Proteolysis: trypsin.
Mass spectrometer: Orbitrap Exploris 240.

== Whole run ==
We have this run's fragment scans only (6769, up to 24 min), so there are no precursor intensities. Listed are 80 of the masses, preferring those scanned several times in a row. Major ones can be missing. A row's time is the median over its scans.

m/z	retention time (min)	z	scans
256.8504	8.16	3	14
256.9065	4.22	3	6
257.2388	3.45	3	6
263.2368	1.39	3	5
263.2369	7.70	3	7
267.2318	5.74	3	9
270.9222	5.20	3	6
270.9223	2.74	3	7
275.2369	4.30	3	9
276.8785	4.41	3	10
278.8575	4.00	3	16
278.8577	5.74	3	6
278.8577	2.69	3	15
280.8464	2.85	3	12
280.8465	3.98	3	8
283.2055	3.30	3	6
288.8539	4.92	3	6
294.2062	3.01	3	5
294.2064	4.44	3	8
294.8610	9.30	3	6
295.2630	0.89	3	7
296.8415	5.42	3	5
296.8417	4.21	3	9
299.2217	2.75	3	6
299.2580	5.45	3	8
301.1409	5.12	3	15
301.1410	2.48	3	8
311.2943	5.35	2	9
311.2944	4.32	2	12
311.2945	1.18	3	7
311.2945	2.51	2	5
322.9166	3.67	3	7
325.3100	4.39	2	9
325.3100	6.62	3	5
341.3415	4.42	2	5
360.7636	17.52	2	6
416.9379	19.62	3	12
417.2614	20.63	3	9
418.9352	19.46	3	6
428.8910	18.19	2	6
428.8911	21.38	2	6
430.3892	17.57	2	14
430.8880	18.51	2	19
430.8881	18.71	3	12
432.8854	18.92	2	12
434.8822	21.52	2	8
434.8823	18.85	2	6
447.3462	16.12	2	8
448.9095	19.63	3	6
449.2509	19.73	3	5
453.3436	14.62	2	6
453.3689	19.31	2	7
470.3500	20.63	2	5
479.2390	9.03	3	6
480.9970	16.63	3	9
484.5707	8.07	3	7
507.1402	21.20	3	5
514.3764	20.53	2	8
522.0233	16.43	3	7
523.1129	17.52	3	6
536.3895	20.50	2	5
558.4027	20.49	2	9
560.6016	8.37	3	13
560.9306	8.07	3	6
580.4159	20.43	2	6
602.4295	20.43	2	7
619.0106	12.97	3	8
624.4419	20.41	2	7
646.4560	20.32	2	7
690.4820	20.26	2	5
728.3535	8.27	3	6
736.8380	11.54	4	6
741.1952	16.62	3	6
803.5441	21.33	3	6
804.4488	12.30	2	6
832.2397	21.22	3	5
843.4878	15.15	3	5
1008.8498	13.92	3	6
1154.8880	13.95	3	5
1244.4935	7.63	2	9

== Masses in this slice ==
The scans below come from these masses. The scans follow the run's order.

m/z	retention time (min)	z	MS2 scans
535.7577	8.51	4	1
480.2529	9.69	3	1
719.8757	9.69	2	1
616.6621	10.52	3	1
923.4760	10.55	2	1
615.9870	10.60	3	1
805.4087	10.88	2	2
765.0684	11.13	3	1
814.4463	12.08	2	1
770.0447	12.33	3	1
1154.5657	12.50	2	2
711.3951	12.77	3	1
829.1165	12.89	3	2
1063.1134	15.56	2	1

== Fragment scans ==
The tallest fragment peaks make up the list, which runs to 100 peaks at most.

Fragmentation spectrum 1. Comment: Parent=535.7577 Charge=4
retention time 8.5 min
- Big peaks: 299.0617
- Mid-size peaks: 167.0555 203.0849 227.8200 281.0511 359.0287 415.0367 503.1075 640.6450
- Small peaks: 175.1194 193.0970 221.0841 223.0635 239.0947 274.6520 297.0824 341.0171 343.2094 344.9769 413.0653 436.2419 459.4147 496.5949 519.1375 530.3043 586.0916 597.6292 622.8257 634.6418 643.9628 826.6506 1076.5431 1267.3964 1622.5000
Ion assignments: 175.1194 is y1 +R, 343.2094 is y6^2+, 436.2419 is y8^2+ +GE, 622.8257 is y11^2+ +FPE, 496.5949 is y13^3+ +SR, 597.6292 is y16^3+ +TSD, 640.6450 is y17^3+ +E, 203.0849 is b2-18, 193.0970 is a2
Sequence: GYETSDSRFPEGETRPVGR (probable)

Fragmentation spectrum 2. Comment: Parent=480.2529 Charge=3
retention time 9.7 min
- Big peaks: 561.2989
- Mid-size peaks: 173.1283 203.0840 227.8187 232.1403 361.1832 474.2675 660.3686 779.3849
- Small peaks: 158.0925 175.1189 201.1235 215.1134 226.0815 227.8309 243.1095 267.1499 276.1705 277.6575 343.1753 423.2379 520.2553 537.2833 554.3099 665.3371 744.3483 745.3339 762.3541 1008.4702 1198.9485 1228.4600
Ion assignments: 175.1189 is y1 +R, 232.1403 is y2 +G, 361.1832 is y3 +E, 474.2675 is y4 +L, 561.2989 is y5 +S, 660.3686 is y6 +V, 276.1705 is b2 +KF, 423.2379 is b3 +F, 537.2833 is b4 +N, 665.3371 is b5 +Q, 779.3849 is b6 +N, 158.0925 is y1-17, 215.1134 is y2-17, 343.1753 is y3-18, 520.2553 is b4-17, 762.3541 is b6-17, 173.1283 is internal SL-28, 201.1235 is internal SL, 243.1095 is internal NQ
Sequence: KFFNQNVSLEGR (confident)

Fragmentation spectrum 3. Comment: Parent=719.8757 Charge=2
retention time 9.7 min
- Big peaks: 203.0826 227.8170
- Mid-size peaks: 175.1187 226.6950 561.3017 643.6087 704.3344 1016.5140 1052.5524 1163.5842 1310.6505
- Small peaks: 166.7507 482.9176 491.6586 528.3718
Ion assignments: 175.1187 is y1 +R, 561.3017 is y5, 1016.5140 is y9, 1163.5842 is y10 +F, 1310.6505 is y11 +F
Sequence: KFFNQNVSLEGR (probable)

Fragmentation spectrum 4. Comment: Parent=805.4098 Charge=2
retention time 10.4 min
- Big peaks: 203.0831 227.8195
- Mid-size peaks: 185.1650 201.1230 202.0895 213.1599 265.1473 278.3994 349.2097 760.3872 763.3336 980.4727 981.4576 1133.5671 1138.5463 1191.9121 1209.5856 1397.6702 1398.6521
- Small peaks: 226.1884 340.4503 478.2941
Ion assignments: 349.2097 is y3 +TTK, 760.3872 is y6 +FYT, 980.4727 is y8 +GY, 1138.5463 is y10 +GT, 1209.5856 is y11 +A, 1397.6702 is y13 +ST, 213.1599 is b2 +LV, 185.1650 is a2
Sequence: LVSTAGTGYFYTTTK (probable)

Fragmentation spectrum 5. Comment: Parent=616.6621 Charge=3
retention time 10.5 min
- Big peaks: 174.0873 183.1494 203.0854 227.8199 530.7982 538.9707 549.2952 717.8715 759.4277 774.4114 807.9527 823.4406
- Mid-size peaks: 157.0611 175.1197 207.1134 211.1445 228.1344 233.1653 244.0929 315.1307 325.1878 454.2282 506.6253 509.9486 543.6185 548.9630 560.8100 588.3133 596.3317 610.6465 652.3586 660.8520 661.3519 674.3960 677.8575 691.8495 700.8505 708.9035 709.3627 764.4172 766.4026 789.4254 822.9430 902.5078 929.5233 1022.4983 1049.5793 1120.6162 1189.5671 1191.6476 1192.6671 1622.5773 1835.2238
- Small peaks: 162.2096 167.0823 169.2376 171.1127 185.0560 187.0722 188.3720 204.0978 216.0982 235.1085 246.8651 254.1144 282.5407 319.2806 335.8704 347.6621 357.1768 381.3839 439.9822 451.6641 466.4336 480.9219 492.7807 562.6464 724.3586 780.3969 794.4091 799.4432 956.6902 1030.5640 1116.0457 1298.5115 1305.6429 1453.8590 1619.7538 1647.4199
Ion assignments: 674.3960 is y6, 789.4254 is y7 +D, 902.5078 is y8 +L, 1049.5793 is y9 +F, 1120.6162 is y10 +A, 560.8100 is y10^2+, 1191.6476 is y11 +A, 596.3317 is y11^2+, 660.8520 is y12^2+ +E, 717.8715 is y13^2+ +N, 774.4114 is y14^2+ +L, 822.9430 is y15^2+ +P, 548.9630 is y15^3+, 709.3627 is y13-17^2+, 185.0560 is b2-17, 174.0873 is a2, 315.1307 is internal NEA, 325.1878 is internal PLN, 357.1768 is internal LNE, 454.2282 is internal PLNE, 549.2952 is y15^3+ isotope, 661.3519 is y12^2+ isotope, 823.4406 is y15^2+ isotope
Sequence: NSPLNEAAFLDRASNVK isolated at M+2 (probable); else N(+0.98)SPLNEAAFLDRASNVK isolated at M+1 (unlikely)

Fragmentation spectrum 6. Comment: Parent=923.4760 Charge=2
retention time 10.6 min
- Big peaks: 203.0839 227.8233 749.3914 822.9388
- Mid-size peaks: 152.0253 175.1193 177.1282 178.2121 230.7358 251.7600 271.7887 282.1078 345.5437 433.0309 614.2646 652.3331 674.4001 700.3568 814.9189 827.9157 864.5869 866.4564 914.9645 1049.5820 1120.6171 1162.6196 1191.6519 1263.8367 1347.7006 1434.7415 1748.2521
Ion assignments: 674.4001 is y6, 1049.5820 is y9 +FLD, 1120.6171 is y10 +A, 1191.6519 is y11 +A, 1434.7415 is y13 +NE, 822.9388 is y15^2+ +PL, 866.4564 is y16^2+ +S, 700.3568 is b13^2+, 652.3331 is y12-17^2+, 282.1078 is b3-17, 914.9645 is p-17^2+
Sequence: NSPLNEAAFLDRASNVK (confident)

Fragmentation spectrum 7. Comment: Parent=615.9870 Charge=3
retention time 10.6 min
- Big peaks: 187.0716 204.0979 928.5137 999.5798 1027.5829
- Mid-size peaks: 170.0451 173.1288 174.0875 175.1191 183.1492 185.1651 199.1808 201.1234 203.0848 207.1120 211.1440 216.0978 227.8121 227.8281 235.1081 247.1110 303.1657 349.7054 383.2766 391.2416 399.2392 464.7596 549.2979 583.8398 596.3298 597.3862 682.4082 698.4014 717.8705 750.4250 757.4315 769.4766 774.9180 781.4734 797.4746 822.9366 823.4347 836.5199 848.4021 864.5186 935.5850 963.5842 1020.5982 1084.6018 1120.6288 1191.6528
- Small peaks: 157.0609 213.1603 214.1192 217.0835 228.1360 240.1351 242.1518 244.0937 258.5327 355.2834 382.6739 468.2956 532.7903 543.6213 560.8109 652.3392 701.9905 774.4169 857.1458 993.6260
Same neutral mass as scan 6, at another charge and at about the same time. Recurring here: scan 6's y10, y11 and y15^2+.
Ion assignments: 1120.6288 is y10, 560.8109 is y10^2+, 1191.6528 is y11 +A, 596.3298 is y11^2+, 717.8705 is y13^2+ +NE, 774.4169 is y14^2+ +L, 822.9366 is y15^2+ +P, 652.3392 is y12-17^2+, 174.0875 is a2, 774.9180 is y14^2+ isotope, 823.4347 is y15^2+ isotope
Sequence: NSPLNEAAFLDRASNVK (probable)
Further peaks fit a co-eluting peptide: LLRPAMVM(+15.99)VGQ, charge 2, m/z 615.84; its peaks: 204.0979 is y2, 303.1657 is y3, 383.2766 is b3, 682.4082 is b6, 781.4734 is b7, 848.4021 is y8, 928.5137 is b8, 1027.5829 is b9, 1084.6018 is b10

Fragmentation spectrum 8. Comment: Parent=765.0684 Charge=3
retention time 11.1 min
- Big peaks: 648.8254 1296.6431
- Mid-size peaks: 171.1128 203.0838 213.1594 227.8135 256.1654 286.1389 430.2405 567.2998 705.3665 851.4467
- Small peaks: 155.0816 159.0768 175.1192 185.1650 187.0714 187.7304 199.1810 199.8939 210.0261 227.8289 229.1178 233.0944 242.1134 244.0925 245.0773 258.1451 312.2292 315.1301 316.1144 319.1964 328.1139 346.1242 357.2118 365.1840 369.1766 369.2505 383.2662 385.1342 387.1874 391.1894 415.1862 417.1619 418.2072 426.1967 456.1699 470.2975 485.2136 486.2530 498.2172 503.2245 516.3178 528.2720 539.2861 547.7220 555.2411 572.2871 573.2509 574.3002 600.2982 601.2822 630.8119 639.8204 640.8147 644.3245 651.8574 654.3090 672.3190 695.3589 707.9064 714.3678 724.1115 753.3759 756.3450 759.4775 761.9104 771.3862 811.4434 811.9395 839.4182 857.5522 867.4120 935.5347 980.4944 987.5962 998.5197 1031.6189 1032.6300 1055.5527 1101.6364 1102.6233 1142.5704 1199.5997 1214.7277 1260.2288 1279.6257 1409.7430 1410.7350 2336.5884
Ion assignments: 175.1192 is y1 +R, 430.2405 is y4 +PSA, 567.2998 is y5 +H, 695.3589 is y6 +Q, 851.4467 is y8 +GV, 998.5197 is y9 +F, 528.2720 is y10^2+ +G, 1142.5704 is y11 +S, 1199.5997 is y12 +G, 600.2982 is y12^2+, 1296.6431 is y13 +P, 648.8254 is y13^2+, 705.3665 is y14^2+ +L, 761.9104 is y15^2+ +L, 811.4434 is y16^2+ +V, 171.1128 is b2 +VA, 286.1389 is b3 +D, 415.1862 is b4 +E, 573.2509 is b6 +TG, 672.3190 is b7 +V, 771.3862 is b8 +V, 1279.6257 is y13-17, 639.8204 is y13-18^2+, 498.2172 is b5-18, 555.2411 is b6-18, 654.3090 is b7-18, 753.3759 is b8-18, 258.1451 is a3, 387.1874 is a4, 644.3245 is a7, 155.0816 is internal PG, 159.0768 is internal TG, 185.1650 is internal VL-28, 187.0714 is internal AD, 213.1594 is internal VL, 242.1134 is internal PGS, 245.0773 is internal DE, 256.1654 is internal GVV, 312.2292 is internal VVL, 316.1144 is internal ADE, 328.1139 is internal DET-18, 346.1242 is internal DET, 357.2118 is internal TGVV, 369.2505 is internal GVVL, 417.1619 is internal ADET, 503.2245 is internal PGSGFG, 811.9395 is y16^2+ isotope
Sequence: VADETGVVLLPGSGFGVQHPSAR (confident)

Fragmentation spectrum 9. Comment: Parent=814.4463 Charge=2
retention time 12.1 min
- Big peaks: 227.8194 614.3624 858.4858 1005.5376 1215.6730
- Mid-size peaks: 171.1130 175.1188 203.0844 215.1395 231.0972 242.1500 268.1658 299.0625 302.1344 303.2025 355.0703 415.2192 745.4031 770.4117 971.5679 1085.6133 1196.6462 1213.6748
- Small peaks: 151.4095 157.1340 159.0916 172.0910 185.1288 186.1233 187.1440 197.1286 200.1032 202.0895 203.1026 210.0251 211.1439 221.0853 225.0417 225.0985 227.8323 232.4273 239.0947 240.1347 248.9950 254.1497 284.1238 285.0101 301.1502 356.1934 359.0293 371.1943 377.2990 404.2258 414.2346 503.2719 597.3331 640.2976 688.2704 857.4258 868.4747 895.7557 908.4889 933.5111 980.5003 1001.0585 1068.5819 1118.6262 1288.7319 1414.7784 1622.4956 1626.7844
Ion assignments: 175.1188 is y1 +R, 404.2258 is y3 +TQ, 614.3624 is y5 +PI, 745.4031 is y6 +M, 858.4858 is y7 +L, 971.5679 is y8 +I, 1085.6133 is y9 +N, 1213.6748 is y10 +Q, 231.0972 is b2 +TE, 302.1344 is b3 +A, 415.2192 is b4 +L, 770.4117 is b7 +QNI, 597.3331 is y5-17, 1068.5819 is y9-17, 1196.6462 is y10-17, 284.1238 is b3-18, 640.2976 is b6-17, 203.1026 is a2, 157.1340 is internal AL-28, 185.1288 is internal AL, 187.1440 is internal IT-28, 197.1286 is internal IT-18, 211.1439 is internal PI, 215.1395 is internal IT, 242.1500 is internal LQ, 356.1934 is internal LQN
Sequence: TEALQNILMPITQR (possible); else TEALQNIIMPITQR (possible)

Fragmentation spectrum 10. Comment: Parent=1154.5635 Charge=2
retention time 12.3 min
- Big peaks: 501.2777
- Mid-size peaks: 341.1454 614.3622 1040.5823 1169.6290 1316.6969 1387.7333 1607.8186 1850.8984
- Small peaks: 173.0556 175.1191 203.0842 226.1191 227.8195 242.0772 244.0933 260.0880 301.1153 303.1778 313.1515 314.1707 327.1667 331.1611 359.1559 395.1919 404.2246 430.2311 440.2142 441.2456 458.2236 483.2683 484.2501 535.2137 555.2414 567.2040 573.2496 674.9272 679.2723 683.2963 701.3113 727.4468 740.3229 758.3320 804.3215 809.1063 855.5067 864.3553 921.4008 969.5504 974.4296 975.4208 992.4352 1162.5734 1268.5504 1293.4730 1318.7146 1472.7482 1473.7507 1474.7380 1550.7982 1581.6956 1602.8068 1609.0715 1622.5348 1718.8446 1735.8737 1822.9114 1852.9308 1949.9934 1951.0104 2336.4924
Ion assignments: 175.1191 is y1 +R, 303.1778 is y3 +GA, 404.2246 is y4 +T, 501.2777 is y5 +P, 614.3622 is y6 +I, 727.4468 is y7 +L, 855.5067 is y8 +Q, 969.5504 is y9 +N, 1040.5823 is y10 +A, 1169.6290 is y11 +E, 1316.6969 is y12 +F, 1387.7333 is y13 +A, 1550.7982 is y14 +Y, 1607.8186 is y15 +G, 1735.8737 is y16 +Q, 1850.8984 is y17 +D, 173.0556 is b2 +DG, 260.0880 is b3 +S, 359.1559 is b4 +V, 458.2236 is b5 +V, 573.2496 is b6 +D, 701.3113 is b7 +Q, 758.3320 is b8 +G, 921.4008 is b9 +Y, 992.4352 is b10 +A, 1268.5504 is b12 +FE, 1581.6956 is b15 +ANQ, 483.2683 is y5-18, 484.2501 is y5-17, 1718.8446 is y16-17, 242.0772 is b3-18, 341.1454 is b4-18, 440.2142 is b5-18, 555.2414 is b6-18, 683.2963 is b7-18, 740.3229 is b8-18, 974.4296 is b10-18, 331.1611 is a4, 430.2311 is a5, 244.0933 is internal DQ, 301.1153 is internal DQG, 314.1707 is internal VVD, 327.1667 is internal PTGA
Sequence: DGSVVDQGYAFEANQLIPTGAR (confident)

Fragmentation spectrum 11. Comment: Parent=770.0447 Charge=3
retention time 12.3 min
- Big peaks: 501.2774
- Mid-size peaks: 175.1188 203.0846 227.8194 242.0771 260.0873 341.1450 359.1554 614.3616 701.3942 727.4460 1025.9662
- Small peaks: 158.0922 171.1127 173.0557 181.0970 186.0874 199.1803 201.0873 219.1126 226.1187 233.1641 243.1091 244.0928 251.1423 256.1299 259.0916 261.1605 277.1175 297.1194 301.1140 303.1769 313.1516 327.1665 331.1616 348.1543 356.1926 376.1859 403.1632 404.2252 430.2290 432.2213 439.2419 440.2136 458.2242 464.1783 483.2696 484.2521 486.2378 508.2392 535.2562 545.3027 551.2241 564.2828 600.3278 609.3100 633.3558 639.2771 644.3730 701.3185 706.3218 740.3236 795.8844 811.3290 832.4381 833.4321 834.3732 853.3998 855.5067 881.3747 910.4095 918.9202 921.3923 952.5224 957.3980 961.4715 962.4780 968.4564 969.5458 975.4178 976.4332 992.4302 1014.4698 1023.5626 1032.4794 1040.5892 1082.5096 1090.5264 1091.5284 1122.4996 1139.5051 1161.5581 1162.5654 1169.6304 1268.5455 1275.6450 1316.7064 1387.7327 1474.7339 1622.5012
The same neutral mass as scan 10, in a different charge state and at about the same time. Shared peaks include that scan's y6, y7, y8, y9, y10, y11, y12 and y13.
Ion assignments: 175.1188 is y1 +R, 303.1769 is y3 +GA, 404.2252 is y4 +T, 501.2774 is y5 +P, 251.1423 is y5^2+, 614.3616 is y6 +I, 727.4460 is y7 +L, 855.5067 is y8 +Q, 969.5458 is y9 +N, 1040.5892 is y10 +A, 1169.6304 is y11 +E, 1316.7064 is y12 +F, 1387.7327 is y13 +A, 173.0557 is b2 +DG, 260.0873 is b3 +S, 359.1554 is b4 +V, 458.2242 is b5 +V, 921.3923 is b9, 992.4302 is b10 +A, 1139.5051 is b11 +F, 1268.5455 is b12 +E, 158.0922 is y1-17, 483.2696 is y5-18, 484.2521 is y5-17, 952.5224 is y9-17, 1023.5626 is y10-17, 242.0771 is b3-18, 341.1450 is b4-18, 440.2136 is b5-18, 740.3236 is b8-18, 331.1616 is a4, 430.2290 is a5, 186.0874 is internal QG, 201.0873 is internal EA, 219.1126 is internal AF, 243.1091 is internal NQ, 244.0928 is internal DQ, 256.1299 is internal PTG, 277.1175 is internal FE, 301.1140 is internal DQG, 327.1665 is internal PTGA, 348.1543 is internal AFE, 356.1926 is internal NQL, 464.1783 is internal DQGY
Sequence: DGSVVDQGYAFEANQLIPTGAR (confident)

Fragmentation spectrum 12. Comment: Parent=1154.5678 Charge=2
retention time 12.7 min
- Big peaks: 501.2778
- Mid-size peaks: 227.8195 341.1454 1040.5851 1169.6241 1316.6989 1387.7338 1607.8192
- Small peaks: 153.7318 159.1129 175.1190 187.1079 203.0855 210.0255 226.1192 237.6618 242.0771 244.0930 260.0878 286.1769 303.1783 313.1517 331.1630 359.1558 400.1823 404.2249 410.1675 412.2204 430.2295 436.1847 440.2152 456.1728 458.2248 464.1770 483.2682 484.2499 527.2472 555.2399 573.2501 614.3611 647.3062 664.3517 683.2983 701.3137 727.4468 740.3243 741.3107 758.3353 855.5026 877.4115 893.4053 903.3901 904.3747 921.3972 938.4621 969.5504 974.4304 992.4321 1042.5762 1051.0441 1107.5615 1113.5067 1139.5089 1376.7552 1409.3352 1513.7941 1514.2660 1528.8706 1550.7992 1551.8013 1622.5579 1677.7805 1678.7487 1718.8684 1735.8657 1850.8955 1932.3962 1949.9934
Same precursor as scan 10 and at about the same time. The peaks in common include scan 10's y10, y11, y12, y13, y14, y15, y16 and y17.
Ion assignments: 175.1190 is y1 +R, 303.1783 is y3 +GA, 404.2249 is y4 +T, 501.2778 is y5 +P, 614.3611 is y6 +I, 727.4468 is y7 +L, 855.5026 is y8 +Q, 969.5504 is y9 +N, 1040.5851 is y10 +A, 1169.6241 is y11 +E, 1316.6989 is y12 +F, 1387.7338 is y13 +A, 1550.7992 is y14 +Y, 1607.8192 is y15 +G, 1735.8657 is y16 +Q, 1850.8955 is y17 +D, 1949.9934 is y18 +V, 260.0878 is b3 +DGS, 359.1558 is b4 +V, 458.2248 is b5 +V, 573.2501 is b6 +D, 701.3137 is b7 +Q, 758.3353 is b8 +G, 921.3972 is b9 +Y, 992.4321 is b10 +A, 1139.5089 is b11 +F, 483.2682 is y5-18, 484.2499 is y5-17, 1718.8684 is y16-17, 242.0771 is b3-18, 341.1454 is b4-18, 440.2152 is b5-18, 555.2399 is b6-18, 683.2983 is b7-18, 740.3243 is b8-18, 741.3107 is b8-17, 903.3901 is b9-18, 904.3747 is b9-17, 974.4304 is b10-18, 331.1630 is a4, 430.2295 is a5, 893.4053 is a9, 159.1129 is internal SV-28, 187.1079 is internal SV, 244.0930 is internal DQ, 286.1769 is internal SVV, 400.1823 is internal VDQG, 464.1770 is internal DQGY, 1551.8013 is y14 isotope
Sequence: DGSVVDQGYAFEANQLIPTGAR (confident)

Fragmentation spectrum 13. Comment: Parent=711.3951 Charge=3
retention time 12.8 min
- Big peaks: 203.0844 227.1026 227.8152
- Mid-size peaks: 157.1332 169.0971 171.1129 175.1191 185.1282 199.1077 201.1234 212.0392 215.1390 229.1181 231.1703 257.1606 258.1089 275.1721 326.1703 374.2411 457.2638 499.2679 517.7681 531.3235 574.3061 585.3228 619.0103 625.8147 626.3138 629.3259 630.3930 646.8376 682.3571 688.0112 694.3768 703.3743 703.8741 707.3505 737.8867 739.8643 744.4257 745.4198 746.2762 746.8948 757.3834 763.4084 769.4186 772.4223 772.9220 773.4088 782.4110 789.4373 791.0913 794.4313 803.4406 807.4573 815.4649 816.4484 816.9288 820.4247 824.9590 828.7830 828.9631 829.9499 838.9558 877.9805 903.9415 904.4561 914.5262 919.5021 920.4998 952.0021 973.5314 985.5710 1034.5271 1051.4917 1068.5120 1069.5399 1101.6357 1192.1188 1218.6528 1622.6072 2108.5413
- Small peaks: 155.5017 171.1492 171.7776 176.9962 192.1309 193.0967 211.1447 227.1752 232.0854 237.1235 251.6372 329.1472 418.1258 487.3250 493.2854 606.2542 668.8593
Ion assignments: 275.1721 is y2 +QK, 374.2411 is y3 +V, 487.3250 is y4 +L, 744.4257 is y6 +QE, 815.4649 is y7 +A, 914.5262 is y8 +V, 985.5710 is y9 +A, 493.2854 is y9^2+, 707.3505 is b7, 820.4247 is b8 +L, 919.5021 is b9 +V, 1034.5271 is b10 +D, 517.7681 is b10^2+, 574.3061 is b11^2+ +L, 1218.6528 is b12 +A, 257.1606 is y2-18, 920.4998 is b18-18^2+
Sequence: GVNHLGELVDLAVAQELVQK (confident)

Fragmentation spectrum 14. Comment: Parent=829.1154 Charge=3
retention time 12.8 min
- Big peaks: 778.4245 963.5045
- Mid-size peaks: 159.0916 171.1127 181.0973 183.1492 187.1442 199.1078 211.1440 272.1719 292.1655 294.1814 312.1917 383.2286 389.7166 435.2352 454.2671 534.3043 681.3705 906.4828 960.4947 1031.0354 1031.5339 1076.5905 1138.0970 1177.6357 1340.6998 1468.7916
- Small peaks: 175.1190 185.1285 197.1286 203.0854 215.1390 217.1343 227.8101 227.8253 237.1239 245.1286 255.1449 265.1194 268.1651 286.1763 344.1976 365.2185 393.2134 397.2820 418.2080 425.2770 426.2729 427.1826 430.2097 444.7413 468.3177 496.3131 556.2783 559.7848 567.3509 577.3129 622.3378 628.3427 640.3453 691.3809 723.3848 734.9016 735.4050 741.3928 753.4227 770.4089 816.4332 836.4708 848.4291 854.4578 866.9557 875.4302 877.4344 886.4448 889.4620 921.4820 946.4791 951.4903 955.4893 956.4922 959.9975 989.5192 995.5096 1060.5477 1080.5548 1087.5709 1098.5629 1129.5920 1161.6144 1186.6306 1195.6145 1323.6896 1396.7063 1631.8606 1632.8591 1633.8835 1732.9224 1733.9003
Ion assignments: 175.1190 is y1 +R, 272.1719 is y2 +P, 435.2352 is y3 +Y, 534.3043 is y4 +V, 681.3705 is y5 +F, 778.4245 is y6 +P, 389.7166 is y6^2+, 906.4828 is y7 +Q, 963.5045 is y8 +G, 1076.5905 is y9 +I, 1177.6357 is y10 +T, 1340.6998 is y11 +Y, 1468.7916 is y12 +K, 734.9016 is y12^2+, 1631.8606 is y13 +Y, 816.4332 is y13^2+, 866.9557 is y14^2+ +T, 959.9975 is y15^2+ +W, 995.5096 is y16^2+ +A, 1031.0354 is y17^2+ +A, 1087.5709 is y18^2+ +L, 1138.0970 is y19^2+ +T, 1186.6306 is y20^2+ +P, 211.1440 is b2 +IP, 312.1917 is b3 +T, 425.2770 is b4 +L, 496.3131 is b5 +A, 567.3509 is b6 +A, 753.4227 is b7 +W, 854.4578 is b15^2+, 255.1449 is y2-17, 418.2080 is y3-17, 889.4620 is y7-17, 946.4791 is y8-17, 951.4903 is y15-17^2+, 1129.5920 is y19-17^2+, 294.1814 is b3-18, 836.4708 is b8-18, 183.1492 is a2, 397.2820 is a4, 468.3177 is a5, 171.1127 is internal IG, 181.0973 is internal PT-18, 185.1285 is internal LA, 187.1442 is internal TL-28, 197.1286 is internal TL-18, 199.1078 is internal PT, 215.1390 is internal TL, 217.1343 is internal PF-28, 237.1239 is internal TY-28, 245.1286 is internal PF, 265.1194 is internal TY, 268.1651 is internal TLA-18, 286.1763 is internal TLA, 292.1655 is internal YK, 344.1976 is internal PFV, 383.2286 is internal PTLA, 393.2134 is internal TYK, 430.2097 is internal AAWT, 454.2671 is internal PTLAA, 556.2783 is internal TYKY, 640.3453 is internal PTLAAW, 159.0916 is immonium W, 735.4050 is y12^2+ isotope, 960.4947 is y15^2+ isotope, 1031.5339 is y17^2+ isotope, 1632.8591 is y13 isotope
Sequence: IPTLAAWTYKYTIGQPFVYPR (confident)

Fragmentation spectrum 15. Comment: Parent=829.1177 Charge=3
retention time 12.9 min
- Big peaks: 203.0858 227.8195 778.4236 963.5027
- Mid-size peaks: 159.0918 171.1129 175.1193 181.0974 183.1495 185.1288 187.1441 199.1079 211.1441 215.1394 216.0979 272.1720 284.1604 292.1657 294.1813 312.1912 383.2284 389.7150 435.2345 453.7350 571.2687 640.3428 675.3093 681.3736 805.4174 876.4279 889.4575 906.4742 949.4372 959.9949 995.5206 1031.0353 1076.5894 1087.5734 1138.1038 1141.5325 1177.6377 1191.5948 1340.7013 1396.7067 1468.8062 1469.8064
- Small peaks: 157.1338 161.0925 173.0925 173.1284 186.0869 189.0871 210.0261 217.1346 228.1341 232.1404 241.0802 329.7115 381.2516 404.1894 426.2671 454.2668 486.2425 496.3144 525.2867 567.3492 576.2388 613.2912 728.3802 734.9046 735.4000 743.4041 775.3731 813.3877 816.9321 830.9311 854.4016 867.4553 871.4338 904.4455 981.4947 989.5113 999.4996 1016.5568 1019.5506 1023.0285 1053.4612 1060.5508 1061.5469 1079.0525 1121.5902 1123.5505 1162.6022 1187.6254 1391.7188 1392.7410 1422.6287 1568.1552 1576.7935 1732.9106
Same precursor as scan 14 and at about the same time. Recurring here: scan 14's y11, y12, y12^2+, y15^2+, y16^2+, y17^2+, y18^2+ and y19^2+.
Ion assignments: 175.1193 is y1 +R, 272.1720 is y2 +P, 435.2345 is y3 +Y, 681.3736 is y5 +FV, 778.4236 is y6 +P, 389.7150 is y6^2+, 906.4742 is y7 +Q, 963.5027 is y8 +G, 1076.5894 is y9 +I, 1177.6377 is y10 +T, 1340.7013 is y11 +Y, 1468.8062 is y12 +K, 734.9046 is y12^2+, 1732.9106 is y14 +TY, 959.9949 is y15^2+ +W, 995.5206 is y16^2+ +A, 1031.0353 is y17^2+ +A, 1087.5734 is y18^2+ +L, 1138.1038 is y19^2+ +T, 211.1441 is b2 +IP, 312.1912 is b3 +T, 496.3144 is b5 +LA, 567.3492 is b6 +A, 889.4575 is y7-17, 1079.0525 is y18-17^2+, 294.1813 is b3-18, 1391.7188 is b12-18, 1392.7410 is b12-17, 183.1495 is a2, 157.1338 is internal LA-28, 171.1129 is internal IG, 181.0974 is internal PT-18, 185.1288 is internal LA, 186.0869 is internal GQ, 187.1441 is internal TL-28, 199.1079 is internal PT, 215.1394 is internal TL, 292.1657 is internal YK, 383.2284 is internal PTLA, 454.2668 is internal PTLAA, 640.3428 is internal PTLAAW, 159.0918 is immonium W, 735.4000 is y12^2+ isotope, 1469.8064 is y12 isotope
Sequence: IPTLAAWTYKYTIGQPFVYPR (confident)

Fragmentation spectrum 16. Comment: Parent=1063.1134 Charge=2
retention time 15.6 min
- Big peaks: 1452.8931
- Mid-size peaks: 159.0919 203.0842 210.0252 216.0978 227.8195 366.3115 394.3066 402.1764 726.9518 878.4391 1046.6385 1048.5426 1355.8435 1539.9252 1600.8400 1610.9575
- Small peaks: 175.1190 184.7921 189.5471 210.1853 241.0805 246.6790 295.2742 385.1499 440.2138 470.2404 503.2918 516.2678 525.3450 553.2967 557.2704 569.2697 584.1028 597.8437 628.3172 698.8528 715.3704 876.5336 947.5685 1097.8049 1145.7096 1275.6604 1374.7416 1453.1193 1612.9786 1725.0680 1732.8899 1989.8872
Ion assignments: 175.1190 is y1 +R, 876.5336 is y8, 947.5685 is y9 +A, 1046.6385 is y10 +V, 1145.7096 is y11 +V, 1355.8435 is y13 +PL, 1452.8931 is y14 +P, 726.9518 is y14^2+, 1539.9252 is y15 +S, 1610.9575 is y16 +A, 216.0978 is b2 +TN, 402.1764 is b3 +W, 385.1499 is b3-17, 569.2697 is b5-17, 159.0919 is immonium W
Sequence: TNWLASPPLVVAFGLLGTIR (confident)

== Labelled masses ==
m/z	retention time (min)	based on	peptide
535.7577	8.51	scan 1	GYETSDSRFPEGETRPVGR
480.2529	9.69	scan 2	KFFNQNVSLEGR
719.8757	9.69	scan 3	KFFNQNVSLEGR
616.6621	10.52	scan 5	NSPLNEAAFLDRASNVK isolated at M+2
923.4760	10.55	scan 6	NSPLNEAAFLDRASNVK
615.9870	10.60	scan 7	NSPLNEAAFLDRASNVK
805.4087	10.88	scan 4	LVSTAGTGYFYTTTK
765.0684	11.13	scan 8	VADETGVVLLPGSGFGVQHPSAR
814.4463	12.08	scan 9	TEALQNILMPITQR (I or L uncertain)
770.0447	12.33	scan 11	DGSVVDQGYAFEANQLIPTGAR
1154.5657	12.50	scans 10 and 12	DGSVVDQGYAFEANQLIPTGAR
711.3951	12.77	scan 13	GVNHLGELVDLAVAQELVQK
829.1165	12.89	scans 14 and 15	IPTLAAWTYKYTIGQPFVYPR
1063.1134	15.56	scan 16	TNWLASPPLVVAFGLLGTIR